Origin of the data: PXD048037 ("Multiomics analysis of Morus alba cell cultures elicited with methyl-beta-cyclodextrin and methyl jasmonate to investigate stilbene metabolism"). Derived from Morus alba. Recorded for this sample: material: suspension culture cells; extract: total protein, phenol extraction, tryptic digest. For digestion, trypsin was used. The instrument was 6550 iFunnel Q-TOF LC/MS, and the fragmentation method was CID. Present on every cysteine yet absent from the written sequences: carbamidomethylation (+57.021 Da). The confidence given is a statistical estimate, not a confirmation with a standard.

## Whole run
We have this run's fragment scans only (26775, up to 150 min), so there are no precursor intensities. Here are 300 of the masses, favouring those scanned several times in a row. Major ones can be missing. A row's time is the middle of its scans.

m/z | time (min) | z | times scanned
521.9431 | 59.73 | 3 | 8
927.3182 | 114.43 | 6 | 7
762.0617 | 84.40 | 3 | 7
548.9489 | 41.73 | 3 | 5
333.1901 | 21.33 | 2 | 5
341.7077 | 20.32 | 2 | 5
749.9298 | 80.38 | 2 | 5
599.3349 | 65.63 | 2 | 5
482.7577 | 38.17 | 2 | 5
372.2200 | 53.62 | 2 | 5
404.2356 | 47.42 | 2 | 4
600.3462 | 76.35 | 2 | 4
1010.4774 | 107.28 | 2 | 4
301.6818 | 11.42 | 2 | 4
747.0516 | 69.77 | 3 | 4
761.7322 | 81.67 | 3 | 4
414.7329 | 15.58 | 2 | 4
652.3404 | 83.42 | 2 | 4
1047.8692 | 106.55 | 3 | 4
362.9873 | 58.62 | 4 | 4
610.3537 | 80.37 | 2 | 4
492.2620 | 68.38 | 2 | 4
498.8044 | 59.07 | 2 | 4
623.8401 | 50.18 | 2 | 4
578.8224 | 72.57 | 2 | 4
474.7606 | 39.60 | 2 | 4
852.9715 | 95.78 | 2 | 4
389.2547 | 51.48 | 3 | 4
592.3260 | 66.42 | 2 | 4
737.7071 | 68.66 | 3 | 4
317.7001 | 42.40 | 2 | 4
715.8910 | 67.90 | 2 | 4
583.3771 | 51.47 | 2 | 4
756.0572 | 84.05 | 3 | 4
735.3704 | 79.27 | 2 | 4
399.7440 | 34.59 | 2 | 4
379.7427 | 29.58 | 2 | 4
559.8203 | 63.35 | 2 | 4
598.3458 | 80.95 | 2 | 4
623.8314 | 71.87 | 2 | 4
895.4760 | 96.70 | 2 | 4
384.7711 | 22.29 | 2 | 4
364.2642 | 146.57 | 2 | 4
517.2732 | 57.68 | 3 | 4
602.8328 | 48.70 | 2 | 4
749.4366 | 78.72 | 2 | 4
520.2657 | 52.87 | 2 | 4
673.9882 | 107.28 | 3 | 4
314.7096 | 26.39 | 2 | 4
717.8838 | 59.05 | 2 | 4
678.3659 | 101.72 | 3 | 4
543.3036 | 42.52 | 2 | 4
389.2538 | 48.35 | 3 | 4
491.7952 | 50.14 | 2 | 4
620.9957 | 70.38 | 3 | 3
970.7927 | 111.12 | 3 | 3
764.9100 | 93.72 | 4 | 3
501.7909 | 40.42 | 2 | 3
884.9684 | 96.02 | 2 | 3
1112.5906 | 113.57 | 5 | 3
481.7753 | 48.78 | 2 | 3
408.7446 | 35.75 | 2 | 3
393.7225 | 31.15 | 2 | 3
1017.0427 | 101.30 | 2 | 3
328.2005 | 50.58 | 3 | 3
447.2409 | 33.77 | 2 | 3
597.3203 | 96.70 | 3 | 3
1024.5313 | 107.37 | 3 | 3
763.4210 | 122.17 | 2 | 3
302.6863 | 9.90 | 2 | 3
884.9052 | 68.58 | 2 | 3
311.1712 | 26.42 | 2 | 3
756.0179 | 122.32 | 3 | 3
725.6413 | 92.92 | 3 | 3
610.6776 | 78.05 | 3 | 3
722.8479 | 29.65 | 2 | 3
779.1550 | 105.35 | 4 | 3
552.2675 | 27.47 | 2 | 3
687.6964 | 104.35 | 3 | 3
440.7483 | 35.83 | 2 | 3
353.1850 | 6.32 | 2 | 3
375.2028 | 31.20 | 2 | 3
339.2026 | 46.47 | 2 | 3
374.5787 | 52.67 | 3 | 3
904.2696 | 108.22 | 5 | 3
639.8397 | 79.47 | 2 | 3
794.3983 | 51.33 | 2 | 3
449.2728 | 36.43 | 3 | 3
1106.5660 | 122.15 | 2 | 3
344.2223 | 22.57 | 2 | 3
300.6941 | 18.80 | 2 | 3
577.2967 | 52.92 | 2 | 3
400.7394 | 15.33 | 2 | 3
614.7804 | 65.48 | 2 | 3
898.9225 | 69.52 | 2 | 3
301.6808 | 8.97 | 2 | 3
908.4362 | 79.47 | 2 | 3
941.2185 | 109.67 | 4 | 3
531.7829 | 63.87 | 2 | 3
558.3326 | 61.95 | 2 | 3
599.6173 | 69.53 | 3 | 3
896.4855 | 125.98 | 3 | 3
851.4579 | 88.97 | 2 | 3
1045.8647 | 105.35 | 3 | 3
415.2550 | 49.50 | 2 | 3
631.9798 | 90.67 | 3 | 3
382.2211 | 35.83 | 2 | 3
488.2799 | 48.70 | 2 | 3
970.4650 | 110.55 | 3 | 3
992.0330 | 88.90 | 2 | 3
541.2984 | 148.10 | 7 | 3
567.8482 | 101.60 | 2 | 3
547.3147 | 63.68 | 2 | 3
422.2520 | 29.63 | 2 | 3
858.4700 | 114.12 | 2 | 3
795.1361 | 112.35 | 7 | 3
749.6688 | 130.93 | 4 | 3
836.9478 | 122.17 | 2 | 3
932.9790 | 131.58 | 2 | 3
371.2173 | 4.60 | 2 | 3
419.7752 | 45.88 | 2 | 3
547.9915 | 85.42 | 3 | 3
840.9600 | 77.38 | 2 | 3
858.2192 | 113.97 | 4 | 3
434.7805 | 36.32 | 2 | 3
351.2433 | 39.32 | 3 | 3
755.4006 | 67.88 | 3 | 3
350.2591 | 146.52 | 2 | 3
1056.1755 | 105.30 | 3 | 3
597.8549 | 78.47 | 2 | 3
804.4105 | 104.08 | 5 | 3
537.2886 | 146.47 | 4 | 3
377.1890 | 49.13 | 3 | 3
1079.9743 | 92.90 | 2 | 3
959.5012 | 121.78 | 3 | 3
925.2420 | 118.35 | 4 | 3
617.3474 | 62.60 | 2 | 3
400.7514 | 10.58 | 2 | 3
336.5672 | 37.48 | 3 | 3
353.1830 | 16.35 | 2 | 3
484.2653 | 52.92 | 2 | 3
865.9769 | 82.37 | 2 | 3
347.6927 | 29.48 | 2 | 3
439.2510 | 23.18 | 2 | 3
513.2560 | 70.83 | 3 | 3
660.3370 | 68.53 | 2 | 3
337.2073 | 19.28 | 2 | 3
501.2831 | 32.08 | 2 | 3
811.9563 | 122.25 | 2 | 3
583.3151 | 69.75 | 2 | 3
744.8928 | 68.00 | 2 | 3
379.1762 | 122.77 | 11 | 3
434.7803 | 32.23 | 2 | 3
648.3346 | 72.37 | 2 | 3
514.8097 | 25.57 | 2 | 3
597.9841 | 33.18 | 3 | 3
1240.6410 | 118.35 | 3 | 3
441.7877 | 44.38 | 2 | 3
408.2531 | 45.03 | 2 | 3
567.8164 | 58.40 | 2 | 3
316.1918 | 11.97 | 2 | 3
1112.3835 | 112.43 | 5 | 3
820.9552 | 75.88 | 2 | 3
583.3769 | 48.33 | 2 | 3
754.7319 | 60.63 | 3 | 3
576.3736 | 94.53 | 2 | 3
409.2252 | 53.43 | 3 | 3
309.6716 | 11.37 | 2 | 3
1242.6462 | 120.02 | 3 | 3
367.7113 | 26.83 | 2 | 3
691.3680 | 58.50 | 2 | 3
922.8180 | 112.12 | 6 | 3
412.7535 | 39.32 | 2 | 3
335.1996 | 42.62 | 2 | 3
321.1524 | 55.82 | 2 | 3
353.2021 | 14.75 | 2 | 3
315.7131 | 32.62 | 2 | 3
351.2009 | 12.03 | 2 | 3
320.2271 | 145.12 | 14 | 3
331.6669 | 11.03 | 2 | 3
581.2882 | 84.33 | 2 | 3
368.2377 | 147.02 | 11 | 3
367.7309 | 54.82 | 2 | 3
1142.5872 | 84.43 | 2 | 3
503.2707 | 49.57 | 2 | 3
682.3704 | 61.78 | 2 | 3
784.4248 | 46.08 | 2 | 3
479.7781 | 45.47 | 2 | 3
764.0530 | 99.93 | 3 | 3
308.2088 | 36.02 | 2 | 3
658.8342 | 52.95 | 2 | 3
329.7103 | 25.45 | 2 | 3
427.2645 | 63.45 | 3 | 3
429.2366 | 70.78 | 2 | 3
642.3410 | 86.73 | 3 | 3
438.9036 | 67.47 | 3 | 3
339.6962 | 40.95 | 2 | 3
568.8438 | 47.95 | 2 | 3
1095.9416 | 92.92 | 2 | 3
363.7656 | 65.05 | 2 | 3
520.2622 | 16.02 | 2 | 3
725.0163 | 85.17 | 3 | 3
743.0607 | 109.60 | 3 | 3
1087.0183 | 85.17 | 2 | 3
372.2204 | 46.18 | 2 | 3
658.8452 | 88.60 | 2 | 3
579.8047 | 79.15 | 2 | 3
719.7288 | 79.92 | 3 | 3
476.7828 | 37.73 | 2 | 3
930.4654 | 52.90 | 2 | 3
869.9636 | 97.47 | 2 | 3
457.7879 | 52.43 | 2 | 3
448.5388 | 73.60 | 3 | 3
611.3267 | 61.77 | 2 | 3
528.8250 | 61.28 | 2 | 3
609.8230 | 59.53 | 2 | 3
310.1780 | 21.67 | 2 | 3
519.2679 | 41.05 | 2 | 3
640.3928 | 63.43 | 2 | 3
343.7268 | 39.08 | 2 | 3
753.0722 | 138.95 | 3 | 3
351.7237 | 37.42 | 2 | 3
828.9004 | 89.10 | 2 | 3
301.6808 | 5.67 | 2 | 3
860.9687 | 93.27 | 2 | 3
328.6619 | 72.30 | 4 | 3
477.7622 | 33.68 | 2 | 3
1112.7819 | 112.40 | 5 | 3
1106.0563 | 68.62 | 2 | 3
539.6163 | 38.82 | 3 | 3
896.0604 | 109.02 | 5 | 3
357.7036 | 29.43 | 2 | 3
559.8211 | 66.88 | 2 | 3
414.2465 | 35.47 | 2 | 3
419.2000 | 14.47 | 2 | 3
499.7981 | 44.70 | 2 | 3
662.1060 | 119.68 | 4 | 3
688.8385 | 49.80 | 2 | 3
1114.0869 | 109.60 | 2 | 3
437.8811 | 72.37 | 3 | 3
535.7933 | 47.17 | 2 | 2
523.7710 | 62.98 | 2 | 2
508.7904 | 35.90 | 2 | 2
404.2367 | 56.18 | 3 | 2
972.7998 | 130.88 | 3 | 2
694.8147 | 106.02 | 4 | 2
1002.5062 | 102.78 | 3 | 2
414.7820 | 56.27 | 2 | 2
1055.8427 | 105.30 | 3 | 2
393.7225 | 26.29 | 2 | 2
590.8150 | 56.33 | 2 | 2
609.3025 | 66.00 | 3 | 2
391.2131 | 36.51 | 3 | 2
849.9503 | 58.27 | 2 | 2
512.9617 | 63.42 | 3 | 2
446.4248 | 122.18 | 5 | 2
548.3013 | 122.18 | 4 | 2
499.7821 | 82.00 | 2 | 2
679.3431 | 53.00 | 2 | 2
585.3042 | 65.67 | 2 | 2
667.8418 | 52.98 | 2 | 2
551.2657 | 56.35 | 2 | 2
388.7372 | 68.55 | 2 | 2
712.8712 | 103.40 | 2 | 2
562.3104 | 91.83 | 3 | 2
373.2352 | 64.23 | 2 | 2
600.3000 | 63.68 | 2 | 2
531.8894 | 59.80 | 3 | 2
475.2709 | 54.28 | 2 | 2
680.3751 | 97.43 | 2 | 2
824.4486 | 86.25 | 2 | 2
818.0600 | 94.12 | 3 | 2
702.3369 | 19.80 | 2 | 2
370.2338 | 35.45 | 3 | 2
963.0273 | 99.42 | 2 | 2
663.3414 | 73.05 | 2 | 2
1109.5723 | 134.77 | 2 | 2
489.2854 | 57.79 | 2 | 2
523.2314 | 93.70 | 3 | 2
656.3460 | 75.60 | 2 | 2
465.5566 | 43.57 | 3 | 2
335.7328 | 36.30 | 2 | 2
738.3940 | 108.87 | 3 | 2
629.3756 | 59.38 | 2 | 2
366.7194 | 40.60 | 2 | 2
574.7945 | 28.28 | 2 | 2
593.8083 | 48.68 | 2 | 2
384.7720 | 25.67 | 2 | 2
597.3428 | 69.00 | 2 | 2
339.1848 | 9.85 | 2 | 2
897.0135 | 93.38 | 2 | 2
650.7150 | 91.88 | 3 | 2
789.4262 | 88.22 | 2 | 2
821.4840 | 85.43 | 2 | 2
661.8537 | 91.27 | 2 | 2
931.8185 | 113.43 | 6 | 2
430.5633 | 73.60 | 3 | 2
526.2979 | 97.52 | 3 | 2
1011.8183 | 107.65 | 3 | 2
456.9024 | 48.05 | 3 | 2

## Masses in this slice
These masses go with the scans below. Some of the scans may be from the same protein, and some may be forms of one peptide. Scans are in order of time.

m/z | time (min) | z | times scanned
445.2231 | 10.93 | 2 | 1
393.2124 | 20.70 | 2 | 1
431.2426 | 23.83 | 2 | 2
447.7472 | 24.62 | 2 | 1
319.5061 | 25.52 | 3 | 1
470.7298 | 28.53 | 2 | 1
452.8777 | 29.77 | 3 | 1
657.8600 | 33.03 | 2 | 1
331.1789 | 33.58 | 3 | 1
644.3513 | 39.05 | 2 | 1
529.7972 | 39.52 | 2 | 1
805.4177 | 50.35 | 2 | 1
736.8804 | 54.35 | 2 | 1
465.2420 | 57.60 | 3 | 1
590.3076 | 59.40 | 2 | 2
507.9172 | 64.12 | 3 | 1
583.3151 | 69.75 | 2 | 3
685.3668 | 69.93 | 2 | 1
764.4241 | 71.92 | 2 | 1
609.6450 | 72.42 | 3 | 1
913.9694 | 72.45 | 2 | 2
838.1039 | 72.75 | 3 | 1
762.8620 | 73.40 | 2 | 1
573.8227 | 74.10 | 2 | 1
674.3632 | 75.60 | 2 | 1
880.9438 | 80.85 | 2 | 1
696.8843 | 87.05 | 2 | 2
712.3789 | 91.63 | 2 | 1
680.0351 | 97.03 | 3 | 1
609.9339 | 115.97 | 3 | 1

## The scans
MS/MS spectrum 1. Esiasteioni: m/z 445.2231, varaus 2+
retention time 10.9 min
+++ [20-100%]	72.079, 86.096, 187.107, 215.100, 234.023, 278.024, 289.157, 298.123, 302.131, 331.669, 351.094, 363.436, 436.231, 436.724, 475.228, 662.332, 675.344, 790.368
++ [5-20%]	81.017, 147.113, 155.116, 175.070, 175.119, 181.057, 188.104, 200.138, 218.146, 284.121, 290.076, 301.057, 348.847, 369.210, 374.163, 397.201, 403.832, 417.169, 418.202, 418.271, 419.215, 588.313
Assigned peaks: 175.119 y1 +R; 289.157 y2 +N; 418.202 y3 +E; 475.228 y4 +G; 588.313 y5 +L; 675.344 y6 +S; 790.368 y7 +D; 215.100 b2 +VD; 302.131 b3 +S; 284.121 b3-18; 397.201 b4-18; 187.107 a2; 72.079 Imm-V; 86.096 Imm-L/I
Best hit: VDSLGENR (near certain, 99%)

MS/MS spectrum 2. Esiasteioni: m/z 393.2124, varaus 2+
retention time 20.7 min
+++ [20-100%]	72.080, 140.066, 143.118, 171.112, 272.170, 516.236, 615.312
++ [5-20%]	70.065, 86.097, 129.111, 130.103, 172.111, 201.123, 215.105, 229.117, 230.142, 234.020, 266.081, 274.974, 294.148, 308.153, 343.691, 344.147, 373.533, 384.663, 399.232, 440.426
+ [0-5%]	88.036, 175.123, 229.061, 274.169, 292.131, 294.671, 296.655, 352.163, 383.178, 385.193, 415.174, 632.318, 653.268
Assigned peaks: 272.170 y2 +PR; 516.236 y4 +ED; 615.312 y5 +V; 308.153 y5^2; 171.112 b2 +GI; 143.118 a2; 201.123 internal VE-28; 229.117 internal VE; 70.065 Imm-P; 72.080 Imm-V; 86.097 Imm-L/I; 129.111 Imm-R
Best hit: GIVEDPR (likely, 70%)

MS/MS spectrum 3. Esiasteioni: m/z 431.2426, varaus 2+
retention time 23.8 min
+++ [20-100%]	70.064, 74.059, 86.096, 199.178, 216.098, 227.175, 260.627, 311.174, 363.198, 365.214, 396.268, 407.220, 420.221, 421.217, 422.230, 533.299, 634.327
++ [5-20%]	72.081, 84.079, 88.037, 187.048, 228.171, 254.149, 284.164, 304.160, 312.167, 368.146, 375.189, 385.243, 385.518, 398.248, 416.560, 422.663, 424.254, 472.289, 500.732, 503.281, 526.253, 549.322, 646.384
Assigned peaks: 363.198 y3 +TSR; 420.221 y4 +G; 533.299 y5 +L; 646.384 y6 +I; 216.098 b3 +GGT; 365.214 y7-18^2; 311.174 b4-18; 424.254 b5-18; 422.230 precursor-18^2; 199.178 internal IL-28; 227.175 internal IL; 385.243 internal GTIL; 74.059 Imm-T; 86.096 Imm-L/I
Best hit: GGTILGTSR (near certain, 98%)

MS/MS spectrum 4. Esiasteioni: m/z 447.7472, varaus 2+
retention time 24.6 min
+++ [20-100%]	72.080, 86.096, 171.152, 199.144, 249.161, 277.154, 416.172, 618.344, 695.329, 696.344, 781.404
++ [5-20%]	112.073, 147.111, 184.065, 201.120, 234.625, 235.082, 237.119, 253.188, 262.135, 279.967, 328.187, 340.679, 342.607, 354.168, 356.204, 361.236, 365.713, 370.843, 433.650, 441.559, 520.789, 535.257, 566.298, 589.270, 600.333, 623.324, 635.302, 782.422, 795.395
Assigned peaks: 147.111 y1 +K; 618.344 y5; 781.404 y6 +Y; 277.154 b2 +IY; 600.333 y5-18; 249.161 a2; 86.096 Imm-L/I
Best hit: IYQELTK (likely, 70%)

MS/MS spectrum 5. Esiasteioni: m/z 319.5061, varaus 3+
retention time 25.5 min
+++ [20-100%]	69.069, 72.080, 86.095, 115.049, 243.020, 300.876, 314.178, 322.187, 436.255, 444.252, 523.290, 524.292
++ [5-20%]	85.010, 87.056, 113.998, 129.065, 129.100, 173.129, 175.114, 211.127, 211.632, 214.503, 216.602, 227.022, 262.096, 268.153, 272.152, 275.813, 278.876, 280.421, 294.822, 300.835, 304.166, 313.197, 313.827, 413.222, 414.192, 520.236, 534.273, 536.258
Assigned peaks: 322.187 y2 +FR; 268.153 y4^2 +NV; 115.049 b2 +GG; 536.258 b6; 413.222 y7-17^2; 87.056 a2; 313.827 precursor-17^3; 72.080 Imm-V; 86.095 Imm-L/I
Best hit: GGLHGNVFR (very likely, 95%)

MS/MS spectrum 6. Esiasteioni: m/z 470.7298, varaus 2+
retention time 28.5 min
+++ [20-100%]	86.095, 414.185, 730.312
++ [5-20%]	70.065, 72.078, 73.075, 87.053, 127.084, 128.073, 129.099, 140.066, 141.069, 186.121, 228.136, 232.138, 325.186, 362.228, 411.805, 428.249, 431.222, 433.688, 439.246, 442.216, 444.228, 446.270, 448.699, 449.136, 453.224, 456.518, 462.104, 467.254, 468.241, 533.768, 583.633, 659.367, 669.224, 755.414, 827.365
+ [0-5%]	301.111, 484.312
Assigned peaks: 232.138 y2 +GR; 730.312 y6; 827.365 y7 +P; 414.185 y7^2; 431.222 b4; 70.065 Imm-P; 86.095 Imm-L/I
Best hit: IPGYYDGR (very likely, 95%)

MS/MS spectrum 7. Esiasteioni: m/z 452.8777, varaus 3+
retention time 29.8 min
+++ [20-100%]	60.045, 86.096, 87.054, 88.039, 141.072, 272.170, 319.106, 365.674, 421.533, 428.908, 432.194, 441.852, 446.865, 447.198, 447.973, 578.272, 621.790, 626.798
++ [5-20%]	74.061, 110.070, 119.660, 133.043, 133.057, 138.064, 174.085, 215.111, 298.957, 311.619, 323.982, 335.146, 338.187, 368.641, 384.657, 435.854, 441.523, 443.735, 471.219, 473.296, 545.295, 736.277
Assigned peaks: 272.170 y2 +PR; 432.194 y3 +C; 545.295 y4 +L; 471.219 y7^2 +HCV; 578.272 y9^2 +DV; 621.790 y10^2 +S; 87.054 a1; 174.085 a2; 446.865 precursor-18^3; 447.198 precursor-17^3; 60.045 Imm-S; 86.096 Imm-L/I; 88.039 Imm-D; 110.070 Imm-H; 133.043 Imm-C(cam)
Best hit: NSDVHCVLCPR (near certain, 99%)

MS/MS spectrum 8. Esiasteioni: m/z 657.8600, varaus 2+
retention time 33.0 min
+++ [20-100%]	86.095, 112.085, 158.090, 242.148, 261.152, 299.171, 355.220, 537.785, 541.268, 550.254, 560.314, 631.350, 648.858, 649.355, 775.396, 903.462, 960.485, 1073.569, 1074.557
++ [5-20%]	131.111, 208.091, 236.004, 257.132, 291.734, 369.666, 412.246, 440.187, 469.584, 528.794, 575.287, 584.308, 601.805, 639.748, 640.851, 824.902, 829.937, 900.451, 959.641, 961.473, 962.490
Assigned peaks: 560.314 y5; 631.350 y6 +A; 775.396 y8 +GS; 903.462 y9 +Q; 960.485 y10 +G; 1073.569 y11 +L; 242.148 b2 +IQ; 648.858 precursor-18^2; 649.355 precursor-17^2; 86.095 Imm-L/I
Best hit: IQLGQGSAGQVT[Formyl]K (very likely, 85%)

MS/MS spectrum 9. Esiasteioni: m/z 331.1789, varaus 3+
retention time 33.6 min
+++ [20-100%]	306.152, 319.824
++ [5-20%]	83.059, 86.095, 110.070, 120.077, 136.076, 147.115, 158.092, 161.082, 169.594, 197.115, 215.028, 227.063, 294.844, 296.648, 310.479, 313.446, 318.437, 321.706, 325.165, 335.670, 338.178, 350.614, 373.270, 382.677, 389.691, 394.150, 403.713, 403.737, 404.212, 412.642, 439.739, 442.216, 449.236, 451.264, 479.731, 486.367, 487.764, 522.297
Assigned peaks: 338.178 y2 +YR; 169.594 y2^2; 451.264 y3 +L; 522.297 y4 +A; 403.713 y6^2 +FH; 161.082 y2-17^2; 158.092 a2; 325.165 precursor-18^3; 86.095 Imm-L/I; 110.070 Imm-H; 120.077 Imm-F; 136.076 Imm-Y
Best hit: NAFHALYR (very likely, 90%)

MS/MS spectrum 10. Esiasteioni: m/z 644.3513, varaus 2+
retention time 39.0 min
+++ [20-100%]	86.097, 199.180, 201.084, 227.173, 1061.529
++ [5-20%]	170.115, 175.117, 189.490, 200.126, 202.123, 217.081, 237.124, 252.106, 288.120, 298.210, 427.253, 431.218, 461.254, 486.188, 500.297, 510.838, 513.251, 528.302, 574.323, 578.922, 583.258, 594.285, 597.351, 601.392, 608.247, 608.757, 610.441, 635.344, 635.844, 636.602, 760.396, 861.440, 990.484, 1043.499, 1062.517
Assigned peaks: -
Best hit: no peptide assigned

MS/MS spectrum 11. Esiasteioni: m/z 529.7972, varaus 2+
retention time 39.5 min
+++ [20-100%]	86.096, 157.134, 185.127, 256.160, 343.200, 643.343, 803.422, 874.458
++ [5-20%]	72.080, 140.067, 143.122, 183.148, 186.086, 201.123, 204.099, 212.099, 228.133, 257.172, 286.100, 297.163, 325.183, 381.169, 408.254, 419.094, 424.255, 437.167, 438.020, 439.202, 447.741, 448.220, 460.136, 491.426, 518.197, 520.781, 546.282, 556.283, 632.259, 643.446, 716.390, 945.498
Assigned peaks: 546.282 y4; 716.390 y6 +AV; 803.422 y7 +S; 874.458 y8 +A; 945.498 y9 +A; 185.127 b2 +LA; 343.200 b4 +AS; 325.183 b4-18; 157.134 a2; 520.781 precursor-18^2; 72.080 Imm-V; 86.096 Imm-L/I
Best hit: LAASAVEIER (near certain, 99%)

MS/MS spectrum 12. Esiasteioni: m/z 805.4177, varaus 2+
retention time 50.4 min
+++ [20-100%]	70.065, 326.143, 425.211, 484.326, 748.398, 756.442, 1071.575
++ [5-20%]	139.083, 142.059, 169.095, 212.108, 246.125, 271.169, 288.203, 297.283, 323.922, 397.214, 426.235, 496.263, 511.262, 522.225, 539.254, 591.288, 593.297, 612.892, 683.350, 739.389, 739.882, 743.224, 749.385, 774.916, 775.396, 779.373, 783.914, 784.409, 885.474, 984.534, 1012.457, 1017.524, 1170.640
Assigned peaks: 288.203 y2 +IR; 484.326 y4 +PV; 756.442 y7 +GSQ; 885.474 y8 +E; 984.534 y9 +V; 1071.575 y10 +S; 1170.640 y11 +V; 748.398 y14^2 +PNN; 326.143 b3 +[Carbamyl]-APN; 539.254 b5 +NV; 739.389 y14-18^2; 739.882 y14-17^2; 522.225 b5-17; 511.262 a5; 425.211 internal PNNV; 70.065 Imm-P
Best hit: [Carbamyl]-APNNVSVEGSQPVIR (very likely, 90%)

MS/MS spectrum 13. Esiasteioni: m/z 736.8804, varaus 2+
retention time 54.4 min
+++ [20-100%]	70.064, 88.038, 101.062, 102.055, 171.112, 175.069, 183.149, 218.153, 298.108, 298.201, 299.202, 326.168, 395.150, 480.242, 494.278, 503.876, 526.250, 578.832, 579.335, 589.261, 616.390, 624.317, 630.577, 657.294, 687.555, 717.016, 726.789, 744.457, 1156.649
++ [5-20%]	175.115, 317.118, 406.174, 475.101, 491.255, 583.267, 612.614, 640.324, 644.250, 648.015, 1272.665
Assigned peaks: -
Best hit: unidentified

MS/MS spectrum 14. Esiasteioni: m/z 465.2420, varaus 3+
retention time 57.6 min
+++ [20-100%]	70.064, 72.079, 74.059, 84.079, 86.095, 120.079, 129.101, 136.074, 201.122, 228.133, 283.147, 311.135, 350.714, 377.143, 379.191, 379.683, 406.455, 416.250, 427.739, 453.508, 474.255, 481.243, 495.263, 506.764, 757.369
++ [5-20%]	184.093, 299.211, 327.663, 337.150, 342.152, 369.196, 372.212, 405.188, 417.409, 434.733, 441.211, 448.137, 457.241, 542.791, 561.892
Assigned peaks: 369.196 y3 +HGR; 757.369 y7; 379.191 y7^2; 457.241 y9^2 +GV; 506.764 y10^2 +V; 311.135 b2 +YF; 481.243 b4 +AV; 283.147 a2; 228.133 internal AVG; 342.152 internal FHG; 70.064 Imm-P; 72.079 Imm-V; 120.079 Imm-F; 136.074 Imm-Y
Best hit: YFAVGVPGSFHGR (very likely, 90%)

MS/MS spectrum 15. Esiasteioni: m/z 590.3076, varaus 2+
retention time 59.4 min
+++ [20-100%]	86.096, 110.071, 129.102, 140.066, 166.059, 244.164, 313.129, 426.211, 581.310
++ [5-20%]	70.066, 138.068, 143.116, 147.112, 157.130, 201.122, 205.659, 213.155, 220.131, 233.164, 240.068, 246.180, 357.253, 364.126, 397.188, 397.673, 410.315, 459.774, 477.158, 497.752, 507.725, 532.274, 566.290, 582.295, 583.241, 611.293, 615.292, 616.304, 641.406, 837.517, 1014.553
Assigned peaks: 147.112 y1 +K; 244.164 y2 +P; 357.253 y3 +L; 1014.553 y9; 166.059 b1 +[Formyl]-H; 313.129 b2 +F; 426.211 b3 +L; 611.293 b5 +AN; 129.102 y1-18; 138.068 a1; 581.310 precursor-18^2; 70.066 Imm-P; 86.096 Imm-L/I; 110.071 Imm-H
Best hit: [Formyl]-HFLANPDLPK (very likely, 90%)

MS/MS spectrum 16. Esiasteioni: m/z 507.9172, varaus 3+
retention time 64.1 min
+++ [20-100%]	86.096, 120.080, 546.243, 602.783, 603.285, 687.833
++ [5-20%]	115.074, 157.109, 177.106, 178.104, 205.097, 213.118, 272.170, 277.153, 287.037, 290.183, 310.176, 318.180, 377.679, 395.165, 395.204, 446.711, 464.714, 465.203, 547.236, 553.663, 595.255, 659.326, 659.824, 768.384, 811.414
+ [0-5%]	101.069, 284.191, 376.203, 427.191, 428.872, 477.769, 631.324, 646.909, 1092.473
Assigned peaks: 272.170 y2 +PR; 631.324 y5 +MVE; 768.384 y6 +H; 464.714 y7^2 +C; 546.243 y8^2 +Y; 602.783 y9^2 +L; 659.326 y10^2 +I; 687.833 y11^2 +G; 205.097 b2 +FG; 318.180 b3 +I; 157.109 y1-18; 177.106 a2; 290.183 a3; 277.153 internal LY; 86.096 Imm-L/I; 120.080 Imm-F; 603.285 y9^2 13C; 659.824 y10^2 13C
Best hit: FGILYCHMVEPR (near certain, 99%)

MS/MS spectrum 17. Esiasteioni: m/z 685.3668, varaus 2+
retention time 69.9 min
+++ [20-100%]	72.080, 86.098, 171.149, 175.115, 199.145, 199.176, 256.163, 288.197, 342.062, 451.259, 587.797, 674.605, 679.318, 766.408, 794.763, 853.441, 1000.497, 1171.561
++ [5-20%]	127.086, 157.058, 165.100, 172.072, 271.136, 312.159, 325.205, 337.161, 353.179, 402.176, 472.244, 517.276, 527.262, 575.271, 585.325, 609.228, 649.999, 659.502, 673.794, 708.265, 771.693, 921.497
Assigned peaks: 175.115 y1 +R; 288.197 y2 +L; 451.259 y3 +Y; 766.408 y6 +SLD; 853.441 y7 +S; 1000.497 y8 +F; 1171.561 y10 +GN; 199.145 b2 +VV; 256.163 b3 +G; 517.276 b5 +NF; 353.179 b4-17; 171.149 a2; 172.072 internal GN; 271.136 internal VGN; 72.080 Imm-V; 86.098 Imm-L/I
Best hit: VVGNFSSLDYLR (very likely, 90%)

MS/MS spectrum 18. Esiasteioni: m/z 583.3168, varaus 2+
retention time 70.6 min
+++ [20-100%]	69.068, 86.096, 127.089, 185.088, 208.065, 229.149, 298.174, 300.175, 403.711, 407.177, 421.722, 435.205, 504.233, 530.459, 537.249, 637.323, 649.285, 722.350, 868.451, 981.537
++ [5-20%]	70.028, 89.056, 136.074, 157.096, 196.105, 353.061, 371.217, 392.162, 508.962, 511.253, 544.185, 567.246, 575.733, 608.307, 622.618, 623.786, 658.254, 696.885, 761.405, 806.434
Assigned peaks: 608.307 y5; 868.451 y7 +LF; 981.537 y8 +I; 298.174 b3 +SPI; 157.096 a2; 86.096 Imm-L/I
Best hit: SPILFNEAFK (very likely, 90%)

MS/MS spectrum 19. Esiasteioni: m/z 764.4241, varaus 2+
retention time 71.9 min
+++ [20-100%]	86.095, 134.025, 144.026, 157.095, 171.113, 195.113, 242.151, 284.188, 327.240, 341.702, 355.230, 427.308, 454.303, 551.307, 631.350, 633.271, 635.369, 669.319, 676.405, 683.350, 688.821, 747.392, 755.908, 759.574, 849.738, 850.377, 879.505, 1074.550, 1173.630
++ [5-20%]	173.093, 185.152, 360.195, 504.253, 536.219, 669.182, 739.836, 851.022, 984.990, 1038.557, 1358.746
Assigned peaks: 360.195 y4; 631.350 y7 +GTL; 1074.550 y11; 1173.630 y12 +V; 171.113 b2 +VA; 242.151 b3 +A; 355.230 b4 +L; 454.303 b5 +V; 879.505 b9-18; 1038.557 b11-17; 327.240 a4; 755.908 precursor-17^2; 86.095 Imm-L/I
Best hit: VAALVNDTIGTLAGGR (very likely, 90%)

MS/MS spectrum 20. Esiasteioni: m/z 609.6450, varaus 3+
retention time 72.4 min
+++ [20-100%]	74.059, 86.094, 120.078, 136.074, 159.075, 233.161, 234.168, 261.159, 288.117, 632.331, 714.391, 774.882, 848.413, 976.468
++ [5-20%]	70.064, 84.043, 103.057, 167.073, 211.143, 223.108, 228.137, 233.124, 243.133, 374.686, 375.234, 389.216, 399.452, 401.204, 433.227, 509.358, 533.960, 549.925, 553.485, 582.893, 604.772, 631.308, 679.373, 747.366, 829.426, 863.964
Assigned peaks: 375.234 y3 +SLR; 632.331 y5 +EQ; 747.366 y6 +D; 848.413 y7 +T; 976.468 y8 +Q; 261.159 b2 +LF; 604.772 y10-18^2; 774.882 y14-18^2; 233.161 a2; 74.059 Imm-T; 84.043 Imm-E-18; 86.094 Imm-L/I; 136.074 Imm-Y
Best hit: LFIGGISYQTDEQSLR (very likely, 90%)

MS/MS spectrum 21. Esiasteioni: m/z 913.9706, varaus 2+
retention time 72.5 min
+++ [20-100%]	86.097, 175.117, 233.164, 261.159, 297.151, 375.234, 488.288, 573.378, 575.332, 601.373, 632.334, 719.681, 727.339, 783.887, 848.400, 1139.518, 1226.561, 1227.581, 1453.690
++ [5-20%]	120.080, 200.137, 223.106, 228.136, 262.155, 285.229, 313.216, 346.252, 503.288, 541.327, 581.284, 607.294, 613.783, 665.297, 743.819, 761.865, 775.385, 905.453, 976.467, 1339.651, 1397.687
Same neutral mass as scan 20, at another charge and at about the same time. Recurring here: that scan's b2, y3, y5, y7 and y8.
Assigned peaks: 175.117 y1 +R; 375.234 y3 +SL; 503.288 y4 +Q; 632.334 y5 +E; 848.400 y7 +TD; 976.467 y8 +Q; 1139.518 y9 +Y; 1226.561 y10 +S; 613.783 y10^2; 1339.651 y11 +I; 1453.690 y13 +GG; 727.339 y13^2; 783.887 y14^2 +I; 261.159 b2 +LF; 488.288 b5 +IGG; 601.373 b6 +I; 775.385 y14-17^2; 233.164 a2; 346.252 a3; 905.453 precursor-17^2; 228.136 internal IGG; 86.097 Imm-L/I; 120.080 Imm-F
Best hit: LFIGGISYQTDEQSLR (near certain, 99%)

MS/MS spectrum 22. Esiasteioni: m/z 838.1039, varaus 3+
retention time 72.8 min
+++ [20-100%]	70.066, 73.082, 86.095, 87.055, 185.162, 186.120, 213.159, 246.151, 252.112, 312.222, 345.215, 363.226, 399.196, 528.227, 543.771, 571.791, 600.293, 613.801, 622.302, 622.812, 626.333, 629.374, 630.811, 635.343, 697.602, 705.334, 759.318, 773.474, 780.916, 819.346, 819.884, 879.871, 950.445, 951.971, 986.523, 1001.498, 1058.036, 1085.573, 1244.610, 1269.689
Assigned peaks: 246.151 y2 +AR; 629.374 y6; 986.523 y9 +EDL; 1085.573 y10 +V; 1269.689 y12 +PS; 635.343 y12^2; 213.159 b2 +VI; 312.222 b3 +V; 571.791 b10^2; 622.302 b11^2 +T; 363.226 y7-17^2; 626.333 y12-18^2; 613.801 b11-17^2; 705.334 b13-18^2; 819.884 b15-17^2; 185.162 a2; 528.227 internal PSVED; 70.066 Imm-P; 86.095 Imm-L/I; 87.055 Imm-N
Best hit: VIVSSHNYQNTPSVEDLGNLVAR (very likely, 90%)

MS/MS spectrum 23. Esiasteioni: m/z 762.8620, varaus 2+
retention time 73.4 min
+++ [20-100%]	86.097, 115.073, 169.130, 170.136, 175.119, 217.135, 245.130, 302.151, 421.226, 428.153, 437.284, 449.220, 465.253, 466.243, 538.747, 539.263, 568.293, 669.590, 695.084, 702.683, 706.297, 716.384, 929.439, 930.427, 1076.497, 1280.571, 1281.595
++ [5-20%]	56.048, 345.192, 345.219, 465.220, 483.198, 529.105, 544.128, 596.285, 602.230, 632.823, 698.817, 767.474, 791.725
Assigned peaks: 175.119 y1 +R; 345.219 y3 +VA; 929.439 y8; 465.220 y8^2; 1076.497 y9 +F; 538.747 y9^2; 1280.571 y11 +GF; 245.130 b2 +LM; 302.151 b3 +G; 449.220 b4 +F; 596.285 b5 +F; 217.135 a2; 421.226 a4; 568.293 a5; 86.097 Imm-L/I
Best hit: LMGFFPNEDEVAR (near certain, 99%)

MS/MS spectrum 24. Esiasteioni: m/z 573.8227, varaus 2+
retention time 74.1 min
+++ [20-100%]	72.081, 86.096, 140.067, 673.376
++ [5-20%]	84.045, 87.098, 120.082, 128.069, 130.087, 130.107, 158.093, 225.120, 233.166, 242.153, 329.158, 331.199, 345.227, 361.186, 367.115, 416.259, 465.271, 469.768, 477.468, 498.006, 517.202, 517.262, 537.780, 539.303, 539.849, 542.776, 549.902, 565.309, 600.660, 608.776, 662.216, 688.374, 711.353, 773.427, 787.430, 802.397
Assigned peaks: 345.227 y3 +IGR; 416.259 y4 +A; 673.376 y6 +AW; 787.430 y7 +N; 158.093 y1-17; 233.166 a2; 565.309 precursor-17^2; 361.186 internal FVN; 72.081 Imm-V; 86.096 Imm-L/I; 120.082 Imm-F; 87.098 Imm-L/I 13C
Best hit: IFVNAWAIGR (very likely, 90%)

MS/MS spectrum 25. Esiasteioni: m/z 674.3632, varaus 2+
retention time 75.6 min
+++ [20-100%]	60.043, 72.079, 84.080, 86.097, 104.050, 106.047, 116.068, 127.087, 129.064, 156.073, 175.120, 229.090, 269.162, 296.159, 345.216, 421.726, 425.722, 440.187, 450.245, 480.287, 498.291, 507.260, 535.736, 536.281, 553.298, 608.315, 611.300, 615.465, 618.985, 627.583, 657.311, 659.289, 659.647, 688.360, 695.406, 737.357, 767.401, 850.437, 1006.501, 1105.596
Assigned peaks: 175.120 y1 +R; 450.245 y4 +AFG; 507.260 y5 +G; 608.315 y6 +T; 737.357 y7 +E; 850.437 y8 +I; 425.722 y8^2; 1105.596 y11 +AAL; 553.298 y11^2; 498.291 b5; 296.159 b3-18; 480.287 b5-18; 86.097 Imm-L/I
Best hit: EIAALIETGAFGR (very likely, 90%)

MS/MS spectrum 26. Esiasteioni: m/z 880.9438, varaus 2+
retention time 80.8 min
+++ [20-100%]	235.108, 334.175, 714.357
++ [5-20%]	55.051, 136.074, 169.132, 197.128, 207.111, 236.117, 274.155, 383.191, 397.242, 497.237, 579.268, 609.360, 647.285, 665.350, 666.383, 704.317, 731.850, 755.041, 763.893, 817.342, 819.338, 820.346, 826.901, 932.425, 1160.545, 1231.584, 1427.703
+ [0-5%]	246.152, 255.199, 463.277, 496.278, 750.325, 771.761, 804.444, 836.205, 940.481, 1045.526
Assigned peaks: 704.317 y6; 819.338 y7 +D; 932.425 y8 +L; 1045.526 y9 +I; 1160.545 y10 +D; 1231.584 y11 +A; 1427.703 y13 +PV; 714.357 y13^2; 763.893 y14^2 +V; 235.108 b2 +AY; 334.175 b3 +V; 207.111 a2; 169.132 internal VP-28; 197.128 internal VP; 383.191 internal PVAD; 496.278 internal PVADI; 609.360 internal PVADIL; 136.074 Imm-Y
Best hit: AYVPVADILDGEEVDR (near certain, 99%)

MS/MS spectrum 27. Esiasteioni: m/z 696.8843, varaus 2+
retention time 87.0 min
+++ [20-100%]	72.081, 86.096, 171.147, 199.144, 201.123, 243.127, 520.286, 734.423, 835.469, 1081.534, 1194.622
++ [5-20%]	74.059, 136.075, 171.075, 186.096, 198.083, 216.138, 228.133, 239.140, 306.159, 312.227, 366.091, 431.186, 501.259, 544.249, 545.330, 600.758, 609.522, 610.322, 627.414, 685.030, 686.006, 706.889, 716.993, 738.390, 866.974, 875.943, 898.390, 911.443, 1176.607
Assigned peaks: 306.159 y2 +MR; 520.286 y4 +TI; 734.423 y6 +TL; 835.469 y7 +T; 1081.534 y9 +DM; 1194.622 y10 +L; 199.144 b2 +VV; 312.227 b3 +L; 1176.607 y10-18; 171.147 a2; 72.081 Imm-V; 74.059 Imm-T; 86.096 Imm-L/I
Best hit: VVLDMTTLTIMR (near certain, 99%)

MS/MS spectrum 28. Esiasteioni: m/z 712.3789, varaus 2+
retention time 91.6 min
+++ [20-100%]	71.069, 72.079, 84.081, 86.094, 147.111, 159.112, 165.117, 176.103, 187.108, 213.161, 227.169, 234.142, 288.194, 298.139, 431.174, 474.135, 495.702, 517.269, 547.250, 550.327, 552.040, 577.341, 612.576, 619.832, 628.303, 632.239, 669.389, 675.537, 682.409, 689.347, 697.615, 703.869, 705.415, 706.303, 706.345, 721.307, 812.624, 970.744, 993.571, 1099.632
Assigned peaks: 147.111 y1 +K; 234.142 y2 +S; 577.341 y5 +VML; 993.571 y9; 187.108 b2 +VS; 431.174 b4 +ED; 298.139 b3-18; 159.112 a2; 703.869 precursor-17^2; 72.079 Imm-V; 84.081 Imm-K-17; 86.094 Imm-L/I
Best hit: VSEDGFLVVMLSK (very likely, 90%)

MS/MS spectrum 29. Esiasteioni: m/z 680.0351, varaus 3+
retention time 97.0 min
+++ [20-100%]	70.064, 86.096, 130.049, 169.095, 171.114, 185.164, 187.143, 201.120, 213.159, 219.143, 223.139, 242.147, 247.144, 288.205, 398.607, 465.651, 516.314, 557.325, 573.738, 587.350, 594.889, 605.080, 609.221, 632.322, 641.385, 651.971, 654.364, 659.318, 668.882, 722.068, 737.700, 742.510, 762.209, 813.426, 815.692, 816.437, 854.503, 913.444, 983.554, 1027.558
Assigned peaks: 288.205 y2 +LR; 516.314 y4 +VE; 587.350 y5 +A; 854.503 y8 +PAV; 983.554 y9 +E; 213.159 b2 +VL; 641.385 b6; 813.426 b8 +DG; 185.164 a2; 70.064 Imm-P; 86.096 Imm-L/I
Best hit: VLTDLVDGLEEPAVAVELR (very likely, 90%)

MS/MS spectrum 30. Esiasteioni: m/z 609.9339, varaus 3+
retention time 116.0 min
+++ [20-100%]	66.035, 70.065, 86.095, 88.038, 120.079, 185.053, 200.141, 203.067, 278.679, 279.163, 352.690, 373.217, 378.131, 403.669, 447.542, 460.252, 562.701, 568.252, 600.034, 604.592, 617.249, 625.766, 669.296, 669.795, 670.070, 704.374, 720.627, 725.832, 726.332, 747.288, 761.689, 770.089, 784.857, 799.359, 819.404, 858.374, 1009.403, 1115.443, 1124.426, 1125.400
Assigned peaks: 373.217 y3 +PTR; 460.252 y4 +S; 704.374 y6 +PF; 352.690 y6^2; 819.404 y7 +D; 625.766 y10^2 +D[Cation:Na]FF; 669.296 y11^2 +S; 725.832 y12^2 +L; 799.359 y13^2 +F; 378.131 b3 +DDF; 1009.403 b8; 1124.426 b9 +D; 88.038 a1; 203.067 a2; 70.065 Imm-P; 86.095 Imm-L/I; 120.079 Imm-F; 669.795 y11^2 13C
Best hit: DDFLSDFFDPFSPTR + a sodium ion in place of a proton (+21.982 Da) (site open) (very likely, 90%)

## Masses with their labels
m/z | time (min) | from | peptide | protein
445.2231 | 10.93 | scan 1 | VDSLGENR | 2-C-methyl-D-erythritol 2,4-cyclodiphosphate synthase (A0A0M3SH19)
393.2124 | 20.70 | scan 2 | GIVEDPR (uncertain) | Phospholipase D (W9R3T9), if the peptide is right
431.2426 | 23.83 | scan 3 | GGTILGTSR | PFK
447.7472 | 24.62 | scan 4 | IYQELTK (uncertain) | Uncharacterized protein (W9S4C0), if the peptide is right
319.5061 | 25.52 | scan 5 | GGLHGNVFR | alanine--glyoxylate transaminase (W9RBE3)
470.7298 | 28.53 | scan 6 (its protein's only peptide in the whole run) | IPGYYDGR | RBCS (rests on one peptide)
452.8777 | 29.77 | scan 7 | NSDVHCVLCPR | Phospholipase D (W9R3T9)
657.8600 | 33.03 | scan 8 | IQLGQGSAGQVT[Formyl]K | Mitochondrial dicarboxylate/tricarboxylate transporter DTC (W9SZF7)
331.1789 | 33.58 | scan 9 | NAFHALYR | Mitochondrial dicarboxylate/tricarboxylate transporter DTC (W9SZF7)
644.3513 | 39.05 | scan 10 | unlabelled | -
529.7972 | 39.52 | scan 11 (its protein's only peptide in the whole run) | LAASAVEIER | Peptidyl-prolyl cis-trans isomerase (W9RC57) (rests on one peptide)
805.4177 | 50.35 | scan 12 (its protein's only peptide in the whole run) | [Carbamyl]-APNNVSVEGSQPVIR | STS9 (rests on one peptide)
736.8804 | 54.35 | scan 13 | unlabelled | -
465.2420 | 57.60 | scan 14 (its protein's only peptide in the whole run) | YFAVGVPGSFHGR | Putative S-adenosylmethionine-dependent methyltransferase (W9SAB6) (rests on one peptide)
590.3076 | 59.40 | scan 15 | [Formyl]-HFLANPDLPK | Putative 12-oxophytodienoate reductase 11 (W9S0R4)
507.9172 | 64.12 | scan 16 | FGILYCHMVEPR | Putative 12-oxophytodienoate reductase 11 (W9S0R4)
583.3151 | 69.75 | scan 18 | SPILFNEAFK | Bifunctional 3-dehydroquinate dehydratase/shikimate dehydrogenase (W9RA22)
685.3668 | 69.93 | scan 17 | VVGNFSSLDYLR | NADH-ubiquinone oxidoreductase 21kDa subunit N-terminal domain-containing protein (W9QWV2)
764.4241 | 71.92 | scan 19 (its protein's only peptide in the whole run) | VAALVNDTIGTLAGGR | Phosphotransferase (W9SH10) (rests on one peptide)
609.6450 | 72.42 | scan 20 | LFIGGISYQTDEQSLR | Glycine-rich RNA-binding protein 2 (W9RRE1)
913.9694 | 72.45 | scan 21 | LFIGGISYQTDEQSLR | Glycine-rich RNA-binding protein 2 (W9RRE1)
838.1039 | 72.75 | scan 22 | VIVSSHNYQNTPSVEDLGNLVAR | Bifunctional 3-dehydroquinate dehydratase/shikimate dehydrogenase (W9RA22)
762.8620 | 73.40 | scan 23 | LMGFFPNEDEVAR | NADH-ubiquinone oxidoreductase 21kDa subunit N-terminal domain-containing protein (W9QWV2)
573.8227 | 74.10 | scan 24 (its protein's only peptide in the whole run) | IFVNAWAIGR | Cytochrome P450 71A1 (W9RV68) (rests on one peptide)
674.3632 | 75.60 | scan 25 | EIAALIETGAFGR | Putative 26S proteasome non-ATPase regulatory subunit 3 (W9S824)
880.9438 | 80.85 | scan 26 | AYVPVADILDGEEVDR | Phospholipase D (W9R3T9)
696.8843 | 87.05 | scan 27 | VVLDMTTLTIMR | 26S protease regulatory subunit S10B-B-like protein (W9S5D2)
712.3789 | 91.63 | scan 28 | VSEDGFLVVMLSK | Ubiquitin receptor RAD23 (W9SKK2)
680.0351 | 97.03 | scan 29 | VLTDLVDGLEEPAVAVELR | phosphoglucomutase (alpha-D-glucose-1,6-bisphosphate-dependent) (W9SPR1)
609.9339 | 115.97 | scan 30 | DDFLSDFFDPFSPTR, carrying a sodium ion in place of a proton (+21.982 Da) at an undetermined site | SHSP domain-containing protein (W9T1J8)

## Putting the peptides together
- Scans 7 and 26: 2 peptides of Phospholipase D (L484_025784, W9R3T9, Morus notabilis). These scans cover residues 108-123 and 300-310 of its 808 residues. Scan 2 may belong here too.
- Scans 8 and 9: 2 peptides of Mitochondrial dicarboxylate/tricarboxylate transporter DTC (L484_019087, W9SZF7, Morus notabilis). These scans cover residues 43-55 and 150-157 of its 299 residues.
- Scans 15 and 16: 2 peptides of Putative 12-oxophytodienoate reductase 11 (L484_014299, W9S0R4, Morus notabilis). These scans cover residues 264-275 and 328-337 of its 372 residues.
- Scans 17 and 23: 2 peptides of NADH-ubiquinone oxidoreductase 21kDa subunit N-terminal domain-containing protein (L484_004259, W9QWV2, Morus notabilis). These scans cover residues 25-36 and 85-97 of its 100 residues.
- Scans 18 and 22: 2 peptides of Bifunctional 3-dehydroquinate dehydratase/shikimate dehydrogenase (L484_006716, W9RA22, Morus notabilis). These scans cover residues 109-131 and 238-247 of its 622 residues.